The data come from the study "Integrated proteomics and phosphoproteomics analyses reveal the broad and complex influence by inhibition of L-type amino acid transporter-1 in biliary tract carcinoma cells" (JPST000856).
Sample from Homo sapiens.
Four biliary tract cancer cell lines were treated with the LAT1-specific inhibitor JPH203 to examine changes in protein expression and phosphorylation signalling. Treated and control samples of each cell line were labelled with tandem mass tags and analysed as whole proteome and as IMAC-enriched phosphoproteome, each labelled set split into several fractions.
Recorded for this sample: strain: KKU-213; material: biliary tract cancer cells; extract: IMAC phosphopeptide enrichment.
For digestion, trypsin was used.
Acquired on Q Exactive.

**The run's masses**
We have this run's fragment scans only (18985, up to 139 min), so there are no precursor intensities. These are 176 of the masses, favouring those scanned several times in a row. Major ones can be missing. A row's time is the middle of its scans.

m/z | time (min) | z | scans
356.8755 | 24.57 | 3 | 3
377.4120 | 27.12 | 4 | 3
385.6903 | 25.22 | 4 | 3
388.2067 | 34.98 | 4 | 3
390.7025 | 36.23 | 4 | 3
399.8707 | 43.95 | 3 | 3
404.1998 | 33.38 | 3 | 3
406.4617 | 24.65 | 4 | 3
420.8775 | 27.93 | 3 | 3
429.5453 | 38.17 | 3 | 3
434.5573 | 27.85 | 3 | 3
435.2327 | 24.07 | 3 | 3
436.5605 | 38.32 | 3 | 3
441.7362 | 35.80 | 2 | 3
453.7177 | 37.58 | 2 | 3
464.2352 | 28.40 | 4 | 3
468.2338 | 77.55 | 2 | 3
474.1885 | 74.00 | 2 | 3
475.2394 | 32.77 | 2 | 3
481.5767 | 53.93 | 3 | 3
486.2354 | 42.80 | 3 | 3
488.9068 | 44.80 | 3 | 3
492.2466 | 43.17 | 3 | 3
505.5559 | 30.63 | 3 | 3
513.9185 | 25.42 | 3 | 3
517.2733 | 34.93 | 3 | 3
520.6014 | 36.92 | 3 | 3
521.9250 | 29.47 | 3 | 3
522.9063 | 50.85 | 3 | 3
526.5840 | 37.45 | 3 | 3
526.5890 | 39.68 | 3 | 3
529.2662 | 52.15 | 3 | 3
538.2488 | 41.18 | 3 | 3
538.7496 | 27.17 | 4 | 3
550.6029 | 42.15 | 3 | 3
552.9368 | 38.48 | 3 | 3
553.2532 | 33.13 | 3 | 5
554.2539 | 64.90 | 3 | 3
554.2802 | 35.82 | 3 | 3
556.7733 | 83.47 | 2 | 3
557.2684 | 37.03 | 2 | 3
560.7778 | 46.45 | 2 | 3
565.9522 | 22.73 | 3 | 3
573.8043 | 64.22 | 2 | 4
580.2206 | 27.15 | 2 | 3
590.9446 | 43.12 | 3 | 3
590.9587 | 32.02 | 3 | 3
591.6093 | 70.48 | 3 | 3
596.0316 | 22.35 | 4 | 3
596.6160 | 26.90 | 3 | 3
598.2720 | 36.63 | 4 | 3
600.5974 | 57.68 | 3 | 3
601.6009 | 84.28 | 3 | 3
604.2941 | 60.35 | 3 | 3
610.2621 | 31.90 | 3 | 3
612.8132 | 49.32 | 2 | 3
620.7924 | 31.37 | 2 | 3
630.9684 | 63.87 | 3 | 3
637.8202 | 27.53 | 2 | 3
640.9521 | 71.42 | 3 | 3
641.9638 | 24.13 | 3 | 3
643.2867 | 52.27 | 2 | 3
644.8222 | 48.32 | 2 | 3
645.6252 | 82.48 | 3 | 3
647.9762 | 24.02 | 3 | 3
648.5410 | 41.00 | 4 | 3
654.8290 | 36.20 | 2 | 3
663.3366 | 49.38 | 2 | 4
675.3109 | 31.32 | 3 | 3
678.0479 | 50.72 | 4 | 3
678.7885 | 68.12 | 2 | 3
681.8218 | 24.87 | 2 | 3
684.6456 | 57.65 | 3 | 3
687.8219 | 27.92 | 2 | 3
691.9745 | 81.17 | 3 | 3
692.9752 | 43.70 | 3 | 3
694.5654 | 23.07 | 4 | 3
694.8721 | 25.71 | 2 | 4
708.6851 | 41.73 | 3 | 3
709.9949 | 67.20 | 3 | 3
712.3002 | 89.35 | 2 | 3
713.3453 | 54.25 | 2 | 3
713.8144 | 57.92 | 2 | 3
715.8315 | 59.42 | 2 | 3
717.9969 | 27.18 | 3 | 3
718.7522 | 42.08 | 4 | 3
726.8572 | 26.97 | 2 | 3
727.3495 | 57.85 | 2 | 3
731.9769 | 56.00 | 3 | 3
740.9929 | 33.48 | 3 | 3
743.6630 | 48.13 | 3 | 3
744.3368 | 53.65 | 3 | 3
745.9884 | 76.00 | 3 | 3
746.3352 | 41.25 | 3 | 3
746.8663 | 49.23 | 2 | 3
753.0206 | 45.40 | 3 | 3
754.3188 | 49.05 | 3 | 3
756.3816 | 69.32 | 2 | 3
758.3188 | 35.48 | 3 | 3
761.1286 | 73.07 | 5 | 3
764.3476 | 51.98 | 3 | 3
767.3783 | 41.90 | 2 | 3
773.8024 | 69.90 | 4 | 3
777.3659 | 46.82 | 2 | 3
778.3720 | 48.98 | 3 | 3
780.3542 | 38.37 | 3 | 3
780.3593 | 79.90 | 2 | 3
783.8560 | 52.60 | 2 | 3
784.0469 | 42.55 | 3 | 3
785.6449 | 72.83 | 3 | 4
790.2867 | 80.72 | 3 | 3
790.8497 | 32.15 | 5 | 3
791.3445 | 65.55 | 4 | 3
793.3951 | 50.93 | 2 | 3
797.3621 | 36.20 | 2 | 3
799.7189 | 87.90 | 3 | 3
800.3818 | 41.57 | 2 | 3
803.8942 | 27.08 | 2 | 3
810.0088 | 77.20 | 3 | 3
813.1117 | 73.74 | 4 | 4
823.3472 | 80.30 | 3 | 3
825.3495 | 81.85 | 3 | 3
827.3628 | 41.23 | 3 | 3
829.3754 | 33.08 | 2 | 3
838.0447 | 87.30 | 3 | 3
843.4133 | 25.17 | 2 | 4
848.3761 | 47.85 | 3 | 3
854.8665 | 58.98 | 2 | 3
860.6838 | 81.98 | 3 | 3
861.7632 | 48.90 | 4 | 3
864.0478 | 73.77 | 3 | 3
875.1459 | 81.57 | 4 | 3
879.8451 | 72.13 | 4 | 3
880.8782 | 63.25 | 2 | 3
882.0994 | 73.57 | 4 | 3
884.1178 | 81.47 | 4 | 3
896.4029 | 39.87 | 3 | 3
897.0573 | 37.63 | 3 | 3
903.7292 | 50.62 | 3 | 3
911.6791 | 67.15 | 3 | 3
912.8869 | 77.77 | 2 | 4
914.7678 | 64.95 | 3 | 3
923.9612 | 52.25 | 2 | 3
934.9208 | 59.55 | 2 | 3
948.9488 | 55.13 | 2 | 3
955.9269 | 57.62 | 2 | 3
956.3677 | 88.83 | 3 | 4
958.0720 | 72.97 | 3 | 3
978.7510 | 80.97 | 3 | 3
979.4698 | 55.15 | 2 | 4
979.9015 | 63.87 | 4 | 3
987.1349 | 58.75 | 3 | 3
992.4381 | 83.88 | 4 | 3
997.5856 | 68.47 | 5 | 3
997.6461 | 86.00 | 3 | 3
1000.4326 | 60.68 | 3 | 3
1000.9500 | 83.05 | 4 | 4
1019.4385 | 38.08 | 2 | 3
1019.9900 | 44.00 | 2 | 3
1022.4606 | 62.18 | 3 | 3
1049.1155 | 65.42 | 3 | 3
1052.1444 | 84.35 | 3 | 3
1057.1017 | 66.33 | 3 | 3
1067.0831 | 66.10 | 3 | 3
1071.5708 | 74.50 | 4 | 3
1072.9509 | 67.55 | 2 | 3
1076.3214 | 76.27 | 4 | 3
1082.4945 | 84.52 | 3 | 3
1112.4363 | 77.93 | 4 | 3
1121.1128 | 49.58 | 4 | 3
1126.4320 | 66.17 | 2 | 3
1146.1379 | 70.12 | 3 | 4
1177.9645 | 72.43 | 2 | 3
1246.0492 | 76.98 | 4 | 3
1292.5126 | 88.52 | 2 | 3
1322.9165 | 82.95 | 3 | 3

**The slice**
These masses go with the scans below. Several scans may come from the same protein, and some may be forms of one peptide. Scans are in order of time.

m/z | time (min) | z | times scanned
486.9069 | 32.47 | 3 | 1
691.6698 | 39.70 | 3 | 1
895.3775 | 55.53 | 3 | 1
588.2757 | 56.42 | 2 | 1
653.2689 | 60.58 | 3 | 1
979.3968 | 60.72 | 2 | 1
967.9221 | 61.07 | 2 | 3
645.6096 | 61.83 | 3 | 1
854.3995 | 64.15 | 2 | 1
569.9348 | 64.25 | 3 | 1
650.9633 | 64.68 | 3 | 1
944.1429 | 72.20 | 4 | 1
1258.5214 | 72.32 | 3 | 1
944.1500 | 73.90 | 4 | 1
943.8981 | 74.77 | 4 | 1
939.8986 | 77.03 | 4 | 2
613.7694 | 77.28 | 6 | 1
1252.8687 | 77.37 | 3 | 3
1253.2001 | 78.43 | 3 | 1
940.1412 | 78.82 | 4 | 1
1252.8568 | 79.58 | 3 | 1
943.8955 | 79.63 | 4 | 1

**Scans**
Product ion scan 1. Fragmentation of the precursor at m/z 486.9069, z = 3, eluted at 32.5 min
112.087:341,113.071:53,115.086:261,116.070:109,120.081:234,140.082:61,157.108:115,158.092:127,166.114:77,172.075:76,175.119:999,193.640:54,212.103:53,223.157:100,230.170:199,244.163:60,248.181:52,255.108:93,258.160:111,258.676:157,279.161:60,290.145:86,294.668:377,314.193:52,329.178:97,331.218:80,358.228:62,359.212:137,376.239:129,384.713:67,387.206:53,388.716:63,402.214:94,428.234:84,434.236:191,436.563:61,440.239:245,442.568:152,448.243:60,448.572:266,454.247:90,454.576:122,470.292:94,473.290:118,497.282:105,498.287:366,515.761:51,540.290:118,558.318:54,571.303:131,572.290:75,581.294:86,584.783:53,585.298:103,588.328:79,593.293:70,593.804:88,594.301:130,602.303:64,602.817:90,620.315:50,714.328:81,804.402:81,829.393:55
Proposed sequence: (tmt)-RSDS(ph)FPERR, 0.99
Protein: Negative elongation factor E (NELFE, P18615)
Peak identities:
m/z 175.119: y1
m/z 294.668: b3++
m/z 112.087: imm. R-NH3
m/z 120.081: imm. F
m/z 230.170: intact tag
m/z 571.303: b3-NH3
m/z 158.092: y1-NH3
m/z 540.290: y4-NH3
m/z 157.108: y1-H2O
m/z 329.178: b4-H3PO4++
m/z 454.247: precursor-H3PO4+++
m/z 331.218: y2
m/z 588.328: b3
m/z 166.114: y2++
m/z 279.161: y4++
m/z 193.640: b1++
m/z 387.206: y6-H3PO4++
m/z 314.193: y2-NH3
m/z 515.761: b7-H3PO4++

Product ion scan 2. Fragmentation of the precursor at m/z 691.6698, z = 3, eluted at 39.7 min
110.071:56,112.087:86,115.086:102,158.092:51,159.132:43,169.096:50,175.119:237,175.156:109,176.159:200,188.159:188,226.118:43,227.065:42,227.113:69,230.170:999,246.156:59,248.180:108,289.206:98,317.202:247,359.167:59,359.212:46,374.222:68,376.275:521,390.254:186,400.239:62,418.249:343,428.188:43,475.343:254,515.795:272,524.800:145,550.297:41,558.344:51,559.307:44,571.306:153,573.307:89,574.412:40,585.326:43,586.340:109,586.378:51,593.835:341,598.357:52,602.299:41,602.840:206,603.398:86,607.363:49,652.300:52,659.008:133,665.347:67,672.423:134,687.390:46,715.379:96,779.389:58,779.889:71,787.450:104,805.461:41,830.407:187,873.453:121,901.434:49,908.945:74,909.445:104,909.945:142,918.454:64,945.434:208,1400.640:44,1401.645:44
Proposed sequence: (tmt)-STPAEDDSRDS(ph)QVK(tmt), 0.90; alternatively (tmt)-STPAEDDS(ph)RDSQVK(tmt), 0.10
Protein: LIM domain and actin-binding protein 1 (LIMA1, Q9UHB6)
Peak identities (first sequence):
m/z 230.170: intact tag
m/z 376.275: y1
m/z 418.249: b2
m/z 515.795: y7-H3PO4++
m/z 475.343: y2
m/z 317.202: b1
m/z 945.434: b7
m/z 830.407: b6
m/z 390.254: a2
m/z 672.423: y4-H3PO4
m/z 659.008: precursor-H3PO4+++
m/z 586.340: b4
m/z 787.450: y5-H3PO4
m/z 289.206: a1
m/z 715.379: b5
m/z 573.307: y8-H3PO4++
m/z 603.398: y3
m/z 112.087: imm. R-NH3
m/z 779.889: y12-H3PO4++ isotope
m/z 400.239: b2-H2O
m/z 359.167: int DSR
m/z 779.389: y12-H3PO4++
m/z 652.300: b10++
m/z 558.344: a4
m/z 586.378: y3-NH3
m/z 169.096: int PA
m/z 687.390: a5

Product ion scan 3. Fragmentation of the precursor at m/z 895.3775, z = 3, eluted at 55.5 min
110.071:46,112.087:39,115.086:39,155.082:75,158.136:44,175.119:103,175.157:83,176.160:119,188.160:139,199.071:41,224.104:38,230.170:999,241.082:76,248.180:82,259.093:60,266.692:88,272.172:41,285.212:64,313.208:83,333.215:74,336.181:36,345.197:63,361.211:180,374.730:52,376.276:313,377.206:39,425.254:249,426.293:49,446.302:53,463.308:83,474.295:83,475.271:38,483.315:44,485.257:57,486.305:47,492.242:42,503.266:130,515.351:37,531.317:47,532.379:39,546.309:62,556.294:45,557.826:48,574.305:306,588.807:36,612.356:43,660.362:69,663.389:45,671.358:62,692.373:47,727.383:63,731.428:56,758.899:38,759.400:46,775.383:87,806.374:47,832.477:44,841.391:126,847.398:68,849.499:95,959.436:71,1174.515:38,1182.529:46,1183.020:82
Proposed sequence: (tmt)-MLGEDS(ph)DEEEEM(ox)DTSERK(tmt), 0.90
Protein: Kanadaptin (SLC4A1AP, Q9BWU0)
Peak identities:
m/z 230.170: intact tag
m/z 376.276: y1
m/z 425.254: y5++
m/z 361.211: b1
m/z 849.499: y5
m/z 266.692: y2++
m/z 775.383: b5
m/z 474.295: b2
m/z 333.215: a1
m/z 959.436: b7-H3PO4
m/z 660.362: b4
m/z 731.428: y4-NH3
m/z 446.302: a2
m/z 374.730: y4++
m/z 531.317: b3
m/z 832.477: y5-NH3
m/z 112.087: imm. R-NH3
m/z 532.379: y2
m/z 515.351: y2-NH3

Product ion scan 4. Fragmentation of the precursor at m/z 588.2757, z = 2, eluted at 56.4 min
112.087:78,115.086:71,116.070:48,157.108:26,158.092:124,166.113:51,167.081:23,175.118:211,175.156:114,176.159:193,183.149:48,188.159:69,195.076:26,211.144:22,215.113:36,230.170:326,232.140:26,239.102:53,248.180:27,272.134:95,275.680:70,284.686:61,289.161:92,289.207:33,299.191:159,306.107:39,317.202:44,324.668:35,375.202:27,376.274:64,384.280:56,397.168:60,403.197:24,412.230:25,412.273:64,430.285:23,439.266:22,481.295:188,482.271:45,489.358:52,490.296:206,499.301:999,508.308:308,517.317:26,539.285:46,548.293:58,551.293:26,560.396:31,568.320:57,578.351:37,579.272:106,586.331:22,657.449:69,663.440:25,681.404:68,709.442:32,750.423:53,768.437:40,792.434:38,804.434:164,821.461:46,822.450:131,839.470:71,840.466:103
Proposed sequence: (tmt)-S(ph)LS(ph)PLGGR, 0.99
Protein: Cyclin-dependent kinase 13 (CDK13, Q14004)
Peak identities:
m/z 499.301: y5
m/z 230.170: intact tag
m/z 175.118: y1
m/z 158.092: y1-NH3
m/z 579.272: precursor-H2O++
m/z 272.134: y3-NH3
m/z 289.161: y3
m/z 112.087: imm. R-NH3
m/z 681.404: y7-H3PO4
m/z 412.273: b2-H3PO4
m/z 397.168: b1
m/z 568.320: y6-H3PO4
m/z 539.285: precursor-H3PO4++
m/z 482.271: y5-NH3
m/z 215.113: y2-NH3
m/z 157.108: y1-H2O
m/z 232.140: y2

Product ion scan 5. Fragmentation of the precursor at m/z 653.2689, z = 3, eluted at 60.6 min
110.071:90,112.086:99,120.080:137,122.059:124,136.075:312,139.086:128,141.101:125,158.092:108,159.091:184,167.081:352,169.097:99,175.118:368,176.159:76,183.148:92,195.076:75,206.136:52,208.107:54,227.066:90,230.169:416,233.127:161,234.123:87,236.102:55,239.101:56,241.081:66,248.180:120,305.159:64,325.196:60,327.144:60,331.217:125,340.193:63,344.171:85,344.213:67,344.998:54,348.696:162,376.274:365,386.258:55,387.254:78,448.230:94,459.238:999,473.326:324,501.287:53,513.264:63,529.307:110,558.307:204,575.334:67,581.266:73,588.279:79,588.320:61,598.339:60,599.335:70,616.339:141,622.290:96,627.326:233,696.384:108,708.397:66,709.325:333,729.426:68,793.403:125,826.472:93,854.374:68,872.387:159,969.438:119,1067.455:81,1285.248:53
Proposed sequence: (tmt)-GGDVS(ph)PS(ph)PYSSSSWR, 0.99
Protein: Cyclin-dependent kinase 13 (CDK13, Q14004)
Peak identities:
m/z 459.238: b3
m/z 230.169: intact tag
m/z 175.118: y1
m/z 709.325: y6
m/z 136.075: imm. Y
m/z 627.326: b5-H3PO4
m/z 558.307: b4
m/z 159.091: imm. W
m/z 872.387: y7
m/z 969.438: y8
m/z 158.092: y1-NH3
m/z 112.086: imm. R-NH3
m/z 622.290: y5
m/z 448.230: y3
m/z 344.171: y2-NH3
m/z 854.374: y7-H2O
m/z 344.213: b2

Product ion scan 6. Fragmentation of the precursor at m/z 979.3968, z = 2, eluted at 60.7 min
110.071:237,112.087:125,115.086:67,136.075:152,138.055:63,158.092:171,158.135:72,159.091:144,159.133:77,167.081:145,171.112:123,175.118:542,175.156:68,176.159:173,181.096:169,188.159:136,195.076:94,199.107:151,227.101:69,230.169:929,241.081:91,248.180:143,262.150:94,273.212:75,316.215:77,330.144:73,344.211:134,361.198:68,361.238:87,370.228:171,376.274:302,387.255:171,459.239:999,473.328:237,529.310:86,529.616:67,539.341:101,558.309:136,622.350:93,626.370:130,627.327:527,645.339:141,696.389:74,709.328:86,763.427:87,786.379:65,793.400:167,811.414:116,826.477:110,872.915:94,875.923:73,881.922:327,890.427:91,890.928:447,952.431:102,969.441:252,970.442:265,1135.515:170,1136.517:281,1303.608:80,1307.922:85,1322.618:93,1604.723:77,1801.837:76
The same neutral mass as scan 5, at another charge and at about the same time. Shared peaks include that scan's b2, b3, b4, y1, y6 and y8.
Proposed sequence: (tmt)-GGDVS(ph)PS(ph)PYSSSSWR, 0.90
Protein: Cyclin-dependent kinase 13 (CDK13, Q14004)
Peak identities:
m/z 459.239: b3
m/z 230.169: intact tag
m/z 175.118: y1
m/z 627.327: b5-H3PO4
m/z 970.442: y8 isotope
m/z 969.441: y8
m/z 158.092: y1-NH3
m/z 1135.515: y10-H3PO4
m/z 136.075: imm. Y
m/z 159.091: imm. W
m/z 558.309: b4
m/z 344.211: b2
m/z 112.087: imm. R-NH3
m/z 709.328: y6
m/z 316.215: a2
m/z 361.198: y2

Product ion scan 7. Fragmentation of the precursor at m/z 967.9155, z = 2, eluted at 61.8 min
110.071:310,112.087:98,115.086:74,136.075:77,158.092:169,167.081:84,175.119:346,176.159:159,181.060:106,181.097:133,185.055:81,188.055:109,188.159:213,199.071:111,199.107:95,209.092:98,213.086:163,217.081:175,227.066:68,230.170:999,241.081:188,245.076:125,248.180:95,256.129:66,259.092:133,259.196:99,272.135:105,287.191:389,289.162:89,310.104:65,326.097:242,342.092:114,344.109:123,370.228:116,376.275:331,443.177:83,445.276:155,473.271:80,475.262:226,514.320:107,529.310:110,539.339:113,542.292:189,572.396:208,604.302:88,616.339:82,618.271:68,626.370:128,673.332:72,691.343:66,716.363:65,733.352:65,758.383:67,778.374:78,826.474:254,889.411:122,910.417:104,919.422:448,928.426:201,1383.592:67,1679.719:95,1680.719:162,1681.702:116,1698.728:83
Proposed sequence: (tmt)-GWSMSEQS(ph)EESVGGR, 0.85; alternatively (tmt)-GWSMS(ph)EQSEESVGGR, 0.10
Protein: LIM domain and actin-binding protein 1 (LIMA1, Q9UHB6)
Peak identities (first sequence):
m/z 230.170: intact tag
m/z 287.191: b1
m/z 175.119: y1
m/z 475.262: y5
m/z 542.292: b3-H2O
m/z 158.092: y1-NH3
m/z 445.276: a2
m/z 889.411: b6-H2O
m/z 272.135: y3-NH3
m/z 259.196: a1
m/z 112.087: imm. R-NH3
m/z 289.162: y3
m/z 604.302: y6
m/z 473.271: b2
m/z 778.374: b5
m/z 673.332: b4-H2O
m/z 691.343: b4
m/z 733.352: y7

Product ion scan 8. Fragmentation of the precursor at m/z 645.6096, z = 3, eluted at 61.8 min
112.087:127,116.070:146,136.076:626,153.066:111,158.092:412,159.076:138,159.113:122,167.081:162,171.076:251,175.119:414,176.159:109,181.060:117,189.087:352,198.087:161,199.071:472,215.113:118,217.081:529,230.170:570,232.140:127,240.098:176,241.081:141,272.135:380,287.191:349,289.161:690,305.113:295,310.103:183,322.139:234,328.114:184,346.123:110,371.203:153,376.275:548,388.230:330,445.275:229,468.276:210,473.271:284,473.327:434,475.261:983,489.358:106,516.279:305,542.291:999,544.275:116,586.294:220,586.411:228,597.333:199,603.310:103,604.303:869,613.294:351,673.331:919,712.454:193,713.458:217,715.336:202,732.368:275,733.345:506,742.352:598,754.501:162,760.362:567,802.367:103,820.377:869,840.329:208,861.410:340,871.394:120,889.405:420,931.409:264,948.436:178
Same neutral mass as scan 7, at another charge and at about the same time. A modification may sit on another residue here, which would move the fragments between the two sites. Recurring here: scan 7's b1, b2, y1, y3, y5, y6 and y7.
Proposed sequence: (tmt)-GWS(ph)MSEQSEESVGGR, 0.98
Protein: LIM domain and actin-binding protein 1 (LIMA1, Q9UHB6)
Peak identities:
m/z 542.291: b3-H3PO4
m/z 475.261: y5
m/z 673.331: b4-H3PO4
m/z 604.303: y6
m/z 820.377: y8
m/z 289.161: y3
m/z 230.170: intact tag
m/z 760.362: b5-H3PO4
m/z 217.081: int SE
m/z 733.345: y7
m/z 199.071: int SE-H2O
m/z 889.405: b6-H3PO4
m/z 175.119: y1
m/z 158.092: y1-NH3
m/z 272.135: y3-NH3
m/z 189.087: int SE-CO
m/z 287.191: b1
m/z 388.230: y4
m/z 473.271: b2
m/z 931.409: y9-NH3
m/z 445.275: a2
m/z 586.294: y6-H2O
m/z 840.329: b5-H2O
m/z 715.336: y7-H2O
m/z 328.114: int SEE-H2O
m/z 948.436: y9
m/z 371.203: y4-NH3
m/z 232.140: y2
m/z 112.087: imm. R-NH3
m/z 215.113: y2-NH3
m/z 346.123: int SEE
m/z 802.367: y8-H2O

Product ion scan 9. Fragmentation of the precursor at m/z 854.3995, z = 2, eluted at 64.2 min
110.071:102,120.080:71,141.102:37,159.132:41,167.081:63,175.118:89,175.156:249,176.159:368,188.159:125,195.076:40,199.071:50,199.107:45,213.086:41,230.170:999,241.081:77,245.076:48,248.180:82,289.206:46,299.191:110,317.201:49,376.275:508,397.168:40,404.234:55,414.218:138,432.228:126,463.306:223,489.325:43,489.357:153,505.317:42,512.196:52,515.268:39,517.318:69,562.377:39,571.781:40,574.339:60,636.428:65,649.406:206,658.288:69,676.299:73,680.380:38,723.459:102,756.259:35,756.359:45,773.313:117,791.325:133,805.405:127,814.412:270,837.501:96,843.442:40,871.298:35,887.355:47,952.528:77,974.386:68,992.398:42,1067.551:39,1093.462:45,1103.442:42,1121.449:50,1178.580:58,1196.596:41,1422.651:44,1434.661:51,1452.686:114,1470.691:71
Proposed sequence: (tmt)-S(ph)DEDDNSFLK(tmt), 0.99
Protein: LIM domain and actin-binding protein 1 (LIMA1, Q9UHB6)
Peak identities:
m/z 230.170: intact tag
m/z 376.275: y1
m/z 489.357: y2
m/z 414.218: b2-H3PO4
m/z 805.405: precursor-H3PO4++
m/z 773.313: b5-H3PO4
m/z 723.459: y4
m/z 837.501: y5
m/z 952.528: y6
m/z 120.080: imm. F
m/z 658.288: b4-H3PO4
m/z 974.386: b7-H3PO4
m/z 636.428: y3
m/z 1178.580: y8-H2O
m/z 512.196: b2
m/z 1121.449: b8-H3PO4
m/z 887.355: b6-H3PO4
m/z 1196.596: y8
m/z 397.168: b1
m/z 1067.551: y7
m/z 871.298: b5
m/z 756.259: b4

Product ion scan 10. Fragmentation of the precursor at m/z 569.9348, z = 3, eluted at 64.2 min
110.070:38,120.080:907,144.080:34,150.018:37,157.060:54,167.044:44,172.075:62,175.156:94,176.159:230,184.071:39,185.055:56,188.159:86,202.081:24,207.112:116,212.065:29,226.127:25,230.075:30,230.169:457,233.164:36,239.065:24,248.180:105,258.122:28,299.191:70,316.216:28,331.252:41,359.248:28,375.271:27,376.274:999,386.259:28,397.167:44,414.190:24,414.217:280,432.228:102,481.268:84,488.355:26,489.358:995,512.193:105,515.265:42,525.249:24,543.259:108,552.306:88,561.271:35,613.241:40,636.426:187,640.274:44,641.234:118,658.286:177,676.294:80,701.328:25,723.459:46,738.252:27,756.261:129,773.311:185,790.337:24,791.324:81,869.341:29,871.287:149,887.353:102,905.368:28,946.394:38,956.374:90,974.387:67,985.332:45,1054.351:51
Same neutral mass as scan 9, at another charge and at about the same time. Shared peaks include that scan's b1, b2, b4, b5, y1, y2, y3 and y4.
Proposed sequence: (tmt)-S(ph)DEDDNSFLK(tmt), 0.99
Protein: LIM domain and actin-binding protein 1 (LIMA1, Q9UHB6)
Peak identities:
m/z 376.274: y1
m/z 489.358: y2
m/z 120.080: imm. F
m/z 230.169: intact tag
m/z 414.217: b2-H3PO4
m/z 636.426: y3
m/z 773.311: b5-H3PO4
m/z 658.286: b4-H3PO4
m/z 871.287: b5
m/z 756.261: b4
m/z 641.234: b3
m/z 543.259: b3-H3PO4
m/z 512.193: b2
m/z 887.353: b6-H3PO4
m/z 974.387: b7-H3PO4
m/z 1054.351: b7-H2O
m/z 723.459: y4
m/z 985.332: b6
m/z 397.167: b1
m/z 613.241: a3
m/z 184.071: int NS-H2O
m/z 230.075: int DN
m/z 359.248: y1-NH3
m/z 738.252: b4-H2O
m/z 202.081: int NS

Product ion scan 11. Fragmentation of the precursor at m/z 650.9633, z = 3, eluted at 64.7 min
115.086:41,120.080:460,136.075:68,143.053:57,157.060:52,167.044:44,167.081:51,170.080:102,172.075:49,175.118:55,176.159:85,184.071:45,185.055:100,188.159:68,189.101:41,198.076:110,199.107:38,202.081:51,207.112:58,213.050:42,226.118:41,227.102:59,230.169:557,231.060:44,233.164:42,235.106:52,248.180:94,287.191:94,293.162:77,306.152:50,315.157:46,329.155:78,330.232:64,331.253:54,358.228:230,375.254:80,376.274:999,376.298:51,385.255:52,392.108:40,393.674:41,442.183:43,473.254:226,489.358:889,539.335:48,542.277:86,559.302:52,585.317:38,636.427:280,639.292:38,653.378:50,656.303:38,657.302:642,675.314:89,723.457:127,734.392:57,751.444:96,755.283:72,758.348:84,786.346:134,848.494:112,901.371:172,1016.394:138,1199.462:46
Against scan 9, the neutral mass is about 243.08 Da heavier. Recurring here: that scan's y1, y2, y3 and y4. Shifted by that mass: scan 9's b2 to 755.283 (b5 here).
Proposed sequence: (tmt)-GADS(ph)DEDDNSFLK(tmt), 0.99
Protein: LIM domain and actin-binding protein 1 (LIMA1, Q9UHB6)
Peak identities:
m/z 376.274: y1
m/z 489.358: y2
m/z 657.302: b5-H3PO4
m/z 230.169: intact tag
m/z 120.080: imm. F
m/z 636.427: y3
m/z 358.228: b2
m/z 473.254: b3
m/z 901.371: b7-H3PO4
m/z 1016.394: b8-H3PO4
m/z 786.346: b6-H3PO4
m/z 723.457: y4
m/z 287.191: b1
m/z 542.277: b4-H3PO4
m/z 755.283: b5
m/z 330.232: a2
m/z 207.112: int SF-CO
m/z 235.106: int SF
m/z 202.081: int NS
m/z 184.071: int NS-H2O
m/z 231.060: int DD

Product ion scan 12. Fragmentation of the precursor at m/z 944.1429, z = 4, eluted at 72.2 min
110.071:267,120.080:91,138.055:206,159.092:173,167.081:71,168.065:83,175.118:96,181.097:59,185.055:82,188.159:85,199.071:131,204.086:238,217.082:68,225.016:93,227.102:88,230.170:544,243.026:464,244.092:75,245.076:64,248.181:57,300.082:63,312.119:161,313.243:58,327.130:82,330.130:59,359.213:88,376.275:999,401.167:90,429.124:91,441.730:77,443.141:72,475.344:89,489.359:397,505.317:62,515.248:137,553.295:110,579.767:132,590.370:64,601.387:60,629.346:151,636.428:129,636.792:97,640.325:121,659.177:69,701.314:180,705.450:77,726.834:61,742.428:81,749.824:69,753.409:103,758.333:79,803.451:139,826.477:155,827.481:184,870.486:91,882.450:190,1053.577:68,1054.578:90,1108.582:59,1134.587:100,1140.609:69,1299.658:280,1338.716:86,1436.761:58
Proposed sequence: (tmt)-EGHSLEM(ox)ENENLVEN(deam)GADS(ph)DEDDNS(ph)FLK(tmt) via the M+1 peak, 0.65; alternatively (tmt)-EGHSLEM(ox)ENENLVENGADS(ph)DEDDNS(ph)FLK(tmt) via the M+2 peak, 0.15; alternatively (tmt)-EGHSLEM(ox)ENENLVENGADS(ph)DEDDN(deam)S(ph)FLK(tmt) via the M+1 peak, 0.05
Protein: LIM domain and actin-binding protein 1 (LIMA1, Q9UHB6)
Peak identities (first sequence):
m/z 376.275: y1
m/z 230.170: intact tag
m/z 489.359: y2
m/z 110.071: imm. H
m/z 882.450: b6
m/z 701.314: b10++
m/z 515.248: b7++
m/z 579.767: b8++
m/z 636.428: y3
m/z 640.325: b4
m/z 553.295: b3
m/z 753.409: b5
m/z 636.792: b9++
m/z 120.080: imm. F
m/z 401.167: int VEN(deam)G
m/z 359.213: b1
m/z 758.333: b11++
m/z 705.450: y4-H3PO4
m/z 441.730: b6++
m/z 244.092: int N(deam)GA
m/z 749.824: b11-NH3++

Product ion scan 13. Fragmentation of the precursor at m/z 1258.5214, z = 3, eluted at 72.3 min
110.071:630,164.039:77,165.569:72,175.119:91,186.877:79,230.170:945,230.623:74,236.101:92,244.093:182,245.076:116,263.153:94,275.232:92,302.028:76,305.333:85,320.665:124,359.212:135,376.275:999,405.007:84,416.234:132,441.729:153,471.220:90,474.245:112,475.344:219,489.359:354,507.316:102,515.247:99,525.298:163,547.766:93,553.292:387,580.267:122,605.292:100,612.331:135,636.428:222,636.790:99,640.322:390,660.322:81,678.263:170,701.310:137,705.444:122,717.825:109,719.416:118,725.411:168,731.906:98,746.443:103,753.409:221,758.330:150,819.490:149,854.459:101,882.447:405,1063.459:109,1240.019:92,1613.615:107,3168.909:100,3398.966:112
Proposed sequence: (tmt)-EGHSLEM(ox)ENENLVEN(deam)GADS(ph)DEDDNS(ph)FLK(tmt) via the M+1 peak, 0.70; alternatively (tmt)-EGHSLEM(ox)ENENLVENGADS(ph)DEDDNS(ph)FLK(tmt) via the M+2 peak, 0.20
Protein: LIM domain and actin-binding protein 1 (LIMA1, Q9UHB6)
Peak identities (first sequence):
m/z 376.275: y1
m/z 230.170: intact tag
m/z 110.071: imm. H
m/z 882.447: b6
m/z 640.322: b4
m/z 553.292: b3
m/z 489.359: y2
m/z 636.428: y3
m/z 753.409: b5
m/z 244.093: int EN
m/z 725.411: a5
m/z 525.298: a3
m/z 441.729: b6++
m/z 758.330: b11++
m/z 819.490: y5-H3PO4
m/z 701.310: b10++
m/z 359.212: b1
m/z 612.331: a4
m/z 416.234: b2
m/z 320.665: b4++
m/z 705.444: y4-H3PO4
m/z 245.076: int EN(deam)
m/z 854.459: a6
m/z 515.247: b7++
m/z 636.790: b9++
m/z 471.220: int NENL

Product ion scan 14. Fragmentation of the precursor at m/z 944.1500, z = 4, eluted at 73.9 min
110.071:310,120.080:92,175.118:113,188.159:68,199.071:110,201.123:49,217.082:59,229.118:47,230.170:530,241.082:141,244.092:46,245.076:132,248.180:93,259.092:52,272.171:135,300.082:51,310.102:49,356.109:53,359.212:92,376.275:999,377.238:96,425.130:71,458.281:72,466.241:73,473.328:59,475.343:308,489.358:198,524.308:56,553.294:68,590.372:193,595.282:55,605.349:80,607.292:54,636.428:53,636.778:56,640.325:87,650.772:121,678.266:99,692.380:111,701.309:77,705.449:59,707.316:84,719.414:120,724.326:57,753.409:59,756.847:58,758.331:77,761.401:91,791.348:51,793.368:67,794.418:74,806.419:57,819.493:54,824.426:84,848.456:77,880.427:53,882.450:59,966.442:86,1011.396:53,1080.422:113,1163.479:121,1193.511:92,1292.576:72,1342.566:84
Proposed sequence: (tmt)-EGHSLEM(ox)ENENLVENGADS(ph)DEDDNS(ph)FLK(tmt) via the M+2 peak, 0.50; alternatively (tmt)-EGHSLEM(ox)ENENLVEN(deam)GADS(ph)DEDDNS(ph)FLK(tmt) via the M+1 peak, 0.40
Protein: LIM domain and actin-binding protein 1 (LIMA1, Q9UHB6)
Peak identities (first sequence):
m/z 376.275: y1
m/z 230.170: intact tag
m/z 110.071: imm. H
m/z 489.358: y2
m/z 120.080: imm. F
m/z 359.212: b1
m/z 640.325: b4
m/z 758.331: b11++
m/z 701.309: b10++
m/z 553.294: b3
m/z 705.449: y4-H3PO4
m/z 882.450: b6
m/z 753.409: b5
m/z 819.493: y5-H3PO4
m/z 636.428: y3
m/z 244.092: int GAD

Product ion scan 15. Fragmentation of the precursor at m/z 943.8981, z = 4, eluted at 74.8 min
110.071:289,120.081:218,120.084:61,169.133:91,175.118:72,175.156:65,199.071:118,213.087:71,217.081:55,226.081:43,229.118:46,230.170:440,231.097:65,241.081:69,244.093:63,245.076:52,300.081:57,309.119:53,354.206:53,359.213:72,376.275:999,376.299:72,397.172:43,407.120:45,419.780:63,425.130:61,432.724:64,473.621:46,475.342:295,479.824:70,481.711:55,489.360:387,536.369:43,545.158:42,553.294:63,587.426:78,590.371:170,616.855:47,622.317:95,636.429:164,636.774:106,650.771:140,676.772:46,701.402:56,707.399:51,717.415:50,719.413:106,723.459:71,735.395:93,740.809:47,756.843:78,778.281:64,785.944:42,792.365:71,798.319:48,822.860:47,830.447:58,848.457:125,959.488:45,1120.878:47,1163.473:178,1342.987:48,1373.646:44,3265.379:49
Proposed sequence: (tmt)-EGHS(ph)LEM(ox)ENENLVENGADS(ph)DEDDNSFLK(tmt) via the M+1 peak, 0.45; alternatively (tmt)-EGHS(ph)LEM(ox)ENENLVEN(deam)GADS(ph)DEDDNSFLK(tmt), 0.40
Protein: LIM domain and actin-binding protein 1 (LIMA1, Q9UHB6)
Peak identities (first sequence):
m/z 376.275: y1
m/z 230.170: intact tag
m/z 489.360: y2
m/z 110.071: imm. H
m/z 120.081: imm. F
m/z 636.429: y3
m/z 622.317: b4-H3PO4
m/z 735.395: b5-H3PO4
m/z 359.213: b1
m/z 723.459: y4
m/z 432.724: b6-H3PO4++
m/z 244.093: int GAD
m/z 553.294: b3
m/z 481.711: b6++
m/z 798.319: b11++
m/z 676.772: b9++

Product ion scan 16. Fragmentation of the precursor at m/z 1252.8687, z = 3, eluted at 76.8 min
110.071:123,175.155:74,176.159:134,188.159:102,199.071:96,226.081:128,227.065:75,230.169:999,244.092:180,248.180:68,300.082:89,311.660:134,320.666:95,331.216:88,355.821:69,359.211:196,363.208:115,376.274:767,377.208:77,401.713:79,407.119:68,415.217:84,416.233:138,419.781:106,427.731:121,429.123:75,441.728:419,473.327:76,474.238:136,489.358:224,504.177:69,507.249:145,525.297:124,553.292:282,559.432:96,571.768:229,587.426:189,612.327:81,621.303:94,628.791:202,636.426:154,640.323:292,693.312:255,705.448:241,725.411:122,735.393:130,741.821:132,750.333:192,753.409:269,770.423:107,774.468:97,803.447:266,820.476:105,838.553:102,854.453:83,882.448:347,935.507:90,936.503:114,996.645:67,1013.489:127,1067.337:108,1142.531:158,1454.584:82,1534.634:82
Compared with scan 11, this peptide measures about 1805.72 Da heavier. Recurring here: that scan's y1, y2 and y3.
Proposed sequence: (tmt)-EGHSLEMENENLVENGADS(ph)DEDDN(deam)S(ph)FLK(tmt), 0.85
Protein: LIM domain and actin-binding protein 1 (LIMA1, Q9UHB6)
Peak identities:
m/z 230.169: intact tag
m/z 376.274: y1
m/z 441.728: b6++
m/z 882.448: b6
m/z 640.323: b4
m/z 553.292: b3
m/z 753.409: b5
m/z 693.312: b10++
m/z 705.448: y4-H3PO4
m/z 571.768: b8++
m/z 489.358: y2
m/z 628.791: b9++
m/z 359.211: b1
m/z 750.333: b11++
m/z 244.092: int EN
m/z 1142.531: b8
m/z 636.426: y3
m/z 507.249: b7++
m/z 416.233: b2
m/z 311.660: b4-H2O++
m/z 741.821: b11-NH3++
m/z 735.393: b5-H2O
m/z 226.081: int EN-H2O
m/z 1013.489: b7
m/z 525.297: a3
m/z 110.071: imm. H
m/z 725.411: a5
m/z 820.476: y5-H3PO4
m/z 320.666: b4++
m/z 935.507: y6-H3PO4
m/z 331.216: a1
m/z 854.453: a6
m/z 612.327: a4
m/z 377.208: b5++
m/z 504.177: int EMEN

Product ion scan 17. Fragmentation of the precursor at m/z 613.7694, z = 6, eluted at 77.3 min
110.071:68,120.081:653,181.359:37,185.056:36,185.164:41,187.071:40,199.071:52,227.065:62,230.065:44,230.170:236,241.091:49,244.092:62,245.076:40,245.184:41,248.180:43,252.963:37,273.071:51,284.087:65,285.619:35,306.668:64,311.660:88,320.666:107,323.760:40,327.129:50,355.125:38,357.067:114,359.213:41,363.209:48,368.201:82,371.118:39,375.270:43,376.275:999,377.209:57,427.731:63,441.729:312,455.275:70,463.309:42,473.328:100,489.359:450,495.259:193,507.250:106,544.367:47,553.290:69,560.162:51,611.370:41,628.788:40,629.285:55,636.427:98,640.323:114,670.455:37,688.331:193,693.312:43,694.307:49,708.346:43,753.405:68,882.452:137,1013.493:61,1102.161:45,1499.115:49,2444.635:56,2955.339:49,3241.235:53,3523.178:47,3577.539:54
Proposed sequence: (tmt)-EGHSLEMENENLVEN(deam)GADS(ph)DEDDNSFLK(tmt) via the M+1 peak, 0.60; alternatively (tmt)-EGHSLEMENENLVENGADS(ph)DEDDNSFLK(tmt) via the M+2 peak, 0.10; alternatively (tmt)-EGHSLEMENEN(deam)LVENGADS(ph)DEDDNSFLK(tmt) via the M+1 peak, 0.05; alternatively (tmt)-EGHSLEMENENLVENGADSDEDDNS(ph)FLK(tmt) via the M+2 peak, 0.05
Protein: LIM domain and actin-binding protein 1 (LIMA1, Q9UHB6)
Peak identities (first sequence):
m/z 376.275: y1
m/z 120.081: imm. F
m/z 489.359: y2
m/z 441.729: b6++
m/z 230.170: intact tag
m/z 882.452: b6
m/z 640.323: b4
m/z 320.666: b4++
m/z 507.250: b7++
m/z 636.427: y3
m/z 311.660: b4-H2O++
m/z 368.201: b5-H2O++
m/z 553.290: b3
m/z 753.405: b5
m/z 110.071: imm. H
m/z 227.065: int EN(deam)-H2O
m/z 244.092: int EN
m/z 1013.493: b7
m/z 377.209: b5++
m/z 629.285: b9++ isotope
m/z 693.312: b10++
m/z 359.213: b1
m/z 245.184: y2++
m/z 245.076: int EN(deam)
m/z 187.071: int AD
m/z 628.788: b9++

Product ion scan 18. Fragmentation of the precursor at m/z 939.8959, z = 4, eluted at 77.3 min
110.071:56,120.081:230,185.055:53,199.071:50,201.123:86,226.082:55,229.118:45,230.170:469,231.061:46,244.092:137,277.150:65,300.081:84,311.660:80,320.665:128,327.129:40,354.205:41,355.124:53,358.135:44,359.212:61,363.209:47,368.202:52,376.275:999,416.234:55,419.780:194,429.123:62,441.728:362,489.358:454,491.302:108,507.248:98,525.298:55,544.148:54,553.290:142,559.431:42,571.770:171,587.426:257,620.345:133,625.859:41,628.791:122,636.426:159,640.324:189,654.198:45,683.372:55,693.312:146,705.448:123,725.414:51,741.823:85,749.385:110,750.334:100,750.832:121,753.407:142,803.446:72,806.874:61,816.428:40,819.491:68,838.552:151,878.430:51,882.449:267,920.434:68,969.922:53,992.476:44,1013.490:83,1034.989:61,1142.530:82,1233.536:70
The same neutral mass as scan 16, in a different charge state and at about the same time. A modification may sit on another residue here, which would move the fragments between the two sites. Shared peaks include scan 16's b8, b8++, b9++, b10++, b11++, y1, y2 and y3.
Proposed sequence: (tmt)-EGHSLEMENENLVEN(deam)GADS(ph)DEDDNS(ph)FLK(tmt), 0.60; alternatively (tmt)-EGHSLEMENENLVENGADS(ph)DEDDNS(ph)FLK(tmt) via the M+1 peak, 0.30
Protein: LIM domain and actin-binding protein 1 (LIMA1, Q9UHB6)
Peak identities (first sequence):
m/z 376.275: y1
m/z 230.170: intact tag
m/z 489.358: y2
m/z 441.728: b6++
m/z 882.449: b6
m/z 120.081: imm. F
m/z 640.324: b4
m/z 571.770: b8++
m/z 636.426: y3
m/z 693.312: b10++
m/z 553.290: b3
m/z 753.407: b5
m/z 244.092: int EN
m/z 320.665: b4++
m/z 705.448: y4-H3PO4
m/z 628.791: b9++
m/z 750.832: b11++ isotope
m/z 750.334: b11++
m/z 507.248: b7++
m/z 201.123: int SL
m/z 741.823: b11-NH3++
m/z 1013.490: b7
m/z 1142.530: b8
m/z 311.660: b4-H2O++
m/z 819.491: y5-H3PO4
m/z 277.150: b3++
m/z 806.874: b12++
m/z 359.212: b1
m/z 110.071: imm. H
m/z 416.234: b2
m/z 226.082: int EN-H2O
m/z 525.298: a3
m/z 969.922: b15-NH3++
m/z 368.202: b5-H2O++
m/z 725.414: a5
m/z 231.061: int DD
m/z 229.118: int VE
m/z 358.135: int NEN

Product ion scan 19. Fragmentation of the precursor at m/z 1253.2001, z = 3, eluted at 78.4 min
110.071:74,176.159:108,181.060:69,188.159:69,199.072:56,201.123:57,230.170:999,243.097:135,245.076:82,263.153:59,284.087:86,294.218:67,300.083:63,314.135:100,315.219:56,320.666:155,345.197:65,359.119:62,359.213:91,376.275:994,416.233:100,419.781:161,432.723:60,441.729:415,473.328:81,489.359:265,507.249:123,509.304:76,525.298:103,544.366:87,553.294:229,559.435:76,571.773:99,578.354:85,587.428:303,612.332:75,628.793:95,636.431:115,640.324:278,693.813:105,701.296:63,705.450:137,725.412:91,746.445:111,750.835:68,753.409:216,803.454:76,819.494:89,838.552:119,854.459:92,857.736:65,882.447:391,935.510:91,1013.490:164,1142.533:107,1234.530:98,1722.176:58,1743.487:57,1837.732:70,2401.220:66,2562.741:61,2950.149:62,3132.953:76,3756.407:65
Proposed sequence: (tmt)-EGHSLEMENENLVENGADS(ph)DEDDNS(ph)FLK(tmt) via the M+2 peak, 0.35; alternatively (tmt)-EGHSLEMENENLVEN(deam)GADS(ph)DEDDNS(ph)FLK(tmt) via the M+1 peak, 0.25; alternatively (tmt)-EGHSLEMENEN(deam)LVENGADS(ph)DEDDNS(ph)FLK(tmt) via the M+1 peak, 0.25; alternatively (tmt)-EGHSLEMEN(deam)ENLVENGADS(ph)DEDDNS(ph)FLK(tmt) via the M+1 peak, 0.05
Protein: LIM domain and actin-binding protein 1 (LIMA1, Q9UHB6)
Peak identities (first sequence):
m/z 230.170: intact tag
m/z 376.275: y1
m/z 441.729: b6++
m/z 882.447: b6
m/z 640.324: b4
m/z 489.359: y2
m/z 553.294: b3
m/z 753.409: b5
m/z 1013.490: b7
m/z 320.666: b4++
m/z 705.450: y4-H3PO4
m/z 507.249: b7++
m/z 636.431: y3
m/z 1142.533: b8
m/z 525.298: a3
m/z 416.233: b2
m/z 571.773: b8++
m/z 628.793: b9++
m/z 854.459: a6
m/z 725.412: a5
m/z 359.213: b1
m/z 819.494: y5-H3PO4
m/z 245.076: int DE
m/z 612.332: a4
m/z 110.071: imm. H
m/z 432.723: b6-H2O++
m/z 201.123: int SL

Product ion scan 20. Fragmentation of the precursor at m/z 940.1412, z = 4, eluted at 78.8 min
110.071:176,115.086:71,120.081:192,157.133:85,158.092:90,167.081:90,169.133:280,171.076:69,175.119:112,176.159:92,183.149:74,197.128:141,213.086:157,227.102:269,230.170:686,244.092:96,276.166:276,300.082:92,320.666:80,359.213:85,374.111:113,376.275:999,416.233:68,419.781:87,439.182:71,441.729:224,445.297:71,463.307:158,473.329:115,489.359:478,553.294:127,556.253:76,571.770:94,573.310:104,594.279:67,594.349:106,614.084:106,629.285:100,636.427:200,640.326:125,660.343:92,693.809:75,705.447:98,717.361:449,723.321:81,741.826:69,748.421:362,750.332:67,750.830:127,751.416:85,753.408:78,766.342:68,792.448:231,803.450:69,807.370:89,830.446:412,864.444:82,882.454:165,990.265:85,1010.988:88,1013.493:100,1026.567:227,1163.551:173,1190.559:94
Proposed sequence: (tmt)-EGHSLEMEN(deam)ENLVENGADS(ph)DEDDNS(ph)FLK(tmt) via the M+1 peak, 0.85
Protein: LIM domain and actin-binding protein 1 (LIMA1, Q9UHB6)
Peak identities:
m/z 376.275: y1
m/z 230.170: intact tag
m/z 489.359: y2
m/z 441.729: b6++
m/z 636.427: y3
m/z 120.081: imm. F
m/z 110.071: imm. H
m/z 882.454: b6
m/z 553.294: b3
m/z 750.830: b11++
m/z 640.326: b4
m/z 629.285: b9++
m/z 1013.493: b7
m/z 705.447: y4-H3PO4
m/z 244.092: int GAD
m/z 571.770: b8++
m/z 807.370: b12++
m/z 359.213: b1
m/z 864.444: b6-H2O
m/z 320.666: b4++
m/z 753.408: b5
m/z 693.809: b10++
m/z 741.826: b11-H2O++
m/z 416.233: b2

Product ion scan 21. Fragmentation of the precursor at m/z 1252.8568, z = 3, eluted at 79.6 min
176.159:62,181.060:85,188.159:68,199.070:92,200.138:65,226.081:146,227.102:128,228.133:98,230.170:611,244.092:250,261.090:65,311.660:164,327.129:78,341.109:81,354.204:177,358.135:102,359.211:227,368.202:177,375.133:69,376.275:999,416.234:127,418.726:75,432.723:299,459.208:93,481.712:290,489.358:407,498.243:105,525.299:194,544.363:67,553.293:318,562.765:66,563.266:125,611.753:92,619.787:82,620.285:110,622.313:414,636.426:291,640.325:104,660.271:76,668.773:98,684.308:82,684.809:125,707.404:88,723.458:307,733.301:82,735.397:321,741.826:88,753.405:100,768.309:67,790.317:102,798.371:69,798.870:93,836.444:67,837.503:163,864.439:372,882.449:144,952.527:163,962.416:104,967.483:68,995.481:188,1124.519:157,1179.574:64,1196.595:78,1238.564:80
Same precursor as scan 16, but 3 min later. A modification may sit on another residue here, which would move the fragments between the two sites. Shared peaks include scan 16's b1, b2, b3, y1, y2 and y3.
Proposed sequence: (tmt)-EGHS(ph)LEMENENLVEN(deam)GADS(ph)DEDDNSFLK(tmt), 0.55; alternatively (tmt)-EGHS(ph)LEMENENLVENGADS(ph)DEDDNSFLK(tmt) via the M+1 peak, 0.20; alternatively (tmt)-EGHS(ph)LEMENEN(deam)LVENGADS(ph)DEDDNSFLK(tmt), 0.15
Protein: LIM domain and actin-binding protein 1 (LIMA1, Q9UHB6)
Peak identities (first sequence):
m/z 376.275: y1
m/z 230.170: intact tag
m/z 622.313: b4-H3PO4
m/z 489.358: y2
m/z 864.439: b6-H3PO4
m/z 735.397: b5-H3PO4
m/z 553.293: b3
m/z 723.458: y4
m/z 432.723: b6-H3PO4++
m/z 636.426: y3
m/z 481.712: b6++
m/z 244.092: int EN
m/z 359.211: b1
m/z 525.299: a3
m/z 995.481: b7-H3PO4
m/z 368.202: b5-H3PO4++
m/z 311.660: b4-H3PO4++
m/z 837.503: y5
m/z 952.527: y6
m/z 1124.519: b8-H3PO4
m/z 226.081: int EN-H2O
m/z 416.234: b2
m/z 684.809: b10-H3PO4++ isotope
m/z 620.285: b9-H3PO4++ isotope
m/z 498.243: b7-H3PO4++
m/z 962.416: b6
m/z 790.317: b11++
m/z 358.135: int NEN
m/z 668.773: b9++
m/z 228.133: int NL
m/z 611.753: b8++
m/z 733.301: b10++
m/z 619.787: b9-H3PO4++
m/z 684.308: b10-H3PO4++
m/z 1238.564: b9-H3PO4
m/z 1196.595: y8
m/z 375.133: int MEN
m/z 562.765: b8-H3PO4++
m/z 261.090: int EM
m/z 200.138: int NL-CO
m/z 1179.574: y8-NH3

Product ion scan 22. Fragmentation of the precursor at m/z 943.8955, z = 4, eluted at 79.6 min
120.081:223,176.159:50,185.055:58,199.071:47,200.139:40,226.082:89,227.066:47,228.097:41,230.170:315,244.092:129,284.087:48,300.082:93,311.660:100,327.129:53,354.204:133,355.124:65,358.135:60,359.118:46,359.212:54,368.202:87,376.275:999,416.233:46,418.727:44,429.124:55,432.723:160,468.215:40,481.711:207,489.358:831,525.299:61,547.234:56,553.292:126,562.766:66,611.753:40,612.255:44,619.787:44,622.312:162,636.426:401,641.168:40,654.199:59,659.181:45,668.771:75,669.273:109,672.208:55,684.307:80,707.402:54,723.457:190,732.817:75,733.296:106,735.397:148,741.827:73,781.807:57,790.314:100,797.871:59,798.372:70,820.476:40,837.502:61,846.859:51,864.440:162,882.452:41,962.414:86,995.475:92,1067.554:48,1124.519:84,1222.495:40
Proposed sequence: (tmt)-EGHS(ph)LEM(ox)ENENLVEN(deam)GADS(ph)DEDDNSFLK(tmt), 0.45; alternatively (tmt)-EGHS(ph)LEM(ox)ENENLVENGADS(ph)DEDDNSFLK(tmt) via the M+1 peak, 0.25; alternatively (tmt)-EGHS(ph)LEM(ox)ENEN(deam)LVENGADS(ph)DEDDNSFLK(tmt), 0.10; alternatively (tmt)-EGHS(ph)LEM(ox)EN(deam)ENLVENGADS(ph)DEDDNSFLK(tmt), 0.10
Protein: LIM domain and actin-binding protein 1 (LIMA1, Q9UHB6)
Peak identities (first sequence):
m/z 376.275: y1
m/z 489.358: y2
m/z 636.426: y3
m/z 230.170: intact tag
m/z 120.081: imm. F
m/z 481.711: b6++
m/z 723.457: y4
m/z 864.440: b6-H3PO4
m/z 622.312: b4-H3PO4
m/z 432.723: b6-H3PO4++
m/z 735.397: b5-H3PO4
m/z 244.092: int EN
m/z 553.292: b3
m/z 311.660: b4-H3PO4++
m/z 226.082: int EN-H2O
m/z 368.202: b5-H3PO4++
m/z 962.414: b6
m/z 525.299: a3
m/z 837.502: y5
m/z 358.135: int NEN
m/z 359.212: b1
m/z 1067.554: y7
m/z 359.118: int N(deam)GAD
m/z 416.233: b2
m/z 820.476: y5-NH3

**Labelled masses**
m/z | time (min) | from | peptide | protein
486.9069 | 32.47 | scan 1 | (tmt)-RSDS(ph)FPERR | NELFE
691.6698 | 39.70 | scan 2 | (tmt)-STPAEDDSRDS(ph)QVK(tmt) (site uncertain) | LIMA1
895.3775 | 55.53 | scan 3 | (tmt)-MLGEDS(ph)DEEEEM(ox)DTSERK(tmt) | SLC4A1AP
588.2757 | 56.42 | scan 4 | (tmt)-S(ph)LS(ph)PLGGR | CDK13
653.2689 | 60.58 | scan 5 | (tmt)-GGDVS(ph)PS(ph)PYSSSSWR | CDK13
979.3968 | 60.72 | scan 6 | (tmt)-GGDVS(ph)PS(ph)PYSSSSWR | CDK13
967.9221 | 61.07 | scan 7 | (tmt)-GWSMSEQS(ph)EESVGGR (site uncertain) | LIMA1
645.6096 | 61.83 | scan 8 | (tmt)-GWS(ph)MSEQSEESVGGR | LIMA1
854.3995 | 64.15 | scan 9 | (tmt)-S(ph)DEDDNSFLK(tmt) | LIMA1
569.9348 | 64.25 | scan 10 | (tmt)-S(ph)DEDDNSFLK(tmt) | LIMA1
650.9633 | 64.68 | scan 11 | (tmt)-GADS(ph)DEDDNSFLK(tmt) | LIMA1
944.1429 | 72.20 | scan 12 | (tmt)-EGHSLEM(ox)ENENLVEN(deam)GADS(ph)DEDDNS(ph)FLK(tmt) via the M+1 peak (uncertain) | LIMA1
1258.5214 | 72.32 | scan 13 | (tmt)-EGHSLEM(ox)ENENLVEN(deam)GADS(ph)DEDDNS(ph)FLK(tmt) via the M+1 peak (uncertain) | LIMA1
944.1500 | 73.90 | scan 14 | (tmt)-EGHSLEM(ox)ENENLVENGADS(ph)DEDDNS(ph)FLK(tmt) via the M+2 peak (uncertain) | LIMA1
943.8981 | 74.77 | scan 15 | (tmt)-EGHS(ph)LEM(ox)ENENLVENGADS(ph)DEDDNSFLK(tmt) via the M+1 peak (uncertain) | LIMA1
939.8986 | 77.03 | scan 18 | (tmt)-EGHSLEMENENLVEN(deam)GADS(ph)DEDDNS(ph)FLK(tmt) (uncertain) | LIMA1
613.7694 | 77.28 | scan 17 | (tmt)-EGHSLEMENENLVEN(deam)GADS(ph)DEDDNSFLK(tmt) via the M+1 peak (modification uncertain) | LIMA1
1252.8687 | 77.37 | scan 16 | (tmt)-EGHSLEMENENLVENGADS(ph)DEDDN(deam)S(ph)FLK(tmt) | LIMA1
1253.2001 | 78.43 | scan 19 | (tmt)-EGHSLEMENENLVENGADS(ph)DEDDNS(ph)FLK(tmt) via the M+2 peak (uncertain) | LIMA1
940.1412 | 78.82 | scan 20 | (tmt)-EGHSLEMEN(deam)ENLVENGADS(ph)DEDDNS(ph)FLK(tmt) via the M+1 peak | LIMA1
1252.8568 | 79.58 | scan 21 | (tmt)-EGHS(ph)LEMENENLVEN(deam)GADS(ph)DEDDNSFLK(tmt) (uncertain) | LIMA1
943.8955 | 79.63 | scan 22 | (tmt)-EGHS(ph)LEM(ox)ENENLVEN(deam)GADS(ph)DEDDNSFLK(tmt) (uncertain) | LIMA1

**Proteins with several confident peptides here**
- Scans 2, 7, 8, 9, 10, 11, 12, 13, 14, 15, 16, 17, 18, 19, 20, 21 and 22: 5 peptides of LIM domain and actin-binding protein 1 (LIMA1, Q9UHB6). These scans cover residues 336-349, 615-629 and 668-695 of its 759 residues.
- Scans 4, 5 and 6: 2 peptides of Cyclin-dependent kinase 13 (CDK13, Q14004). These scans cover residues 315-322 and 379-393 of its 1512 residues.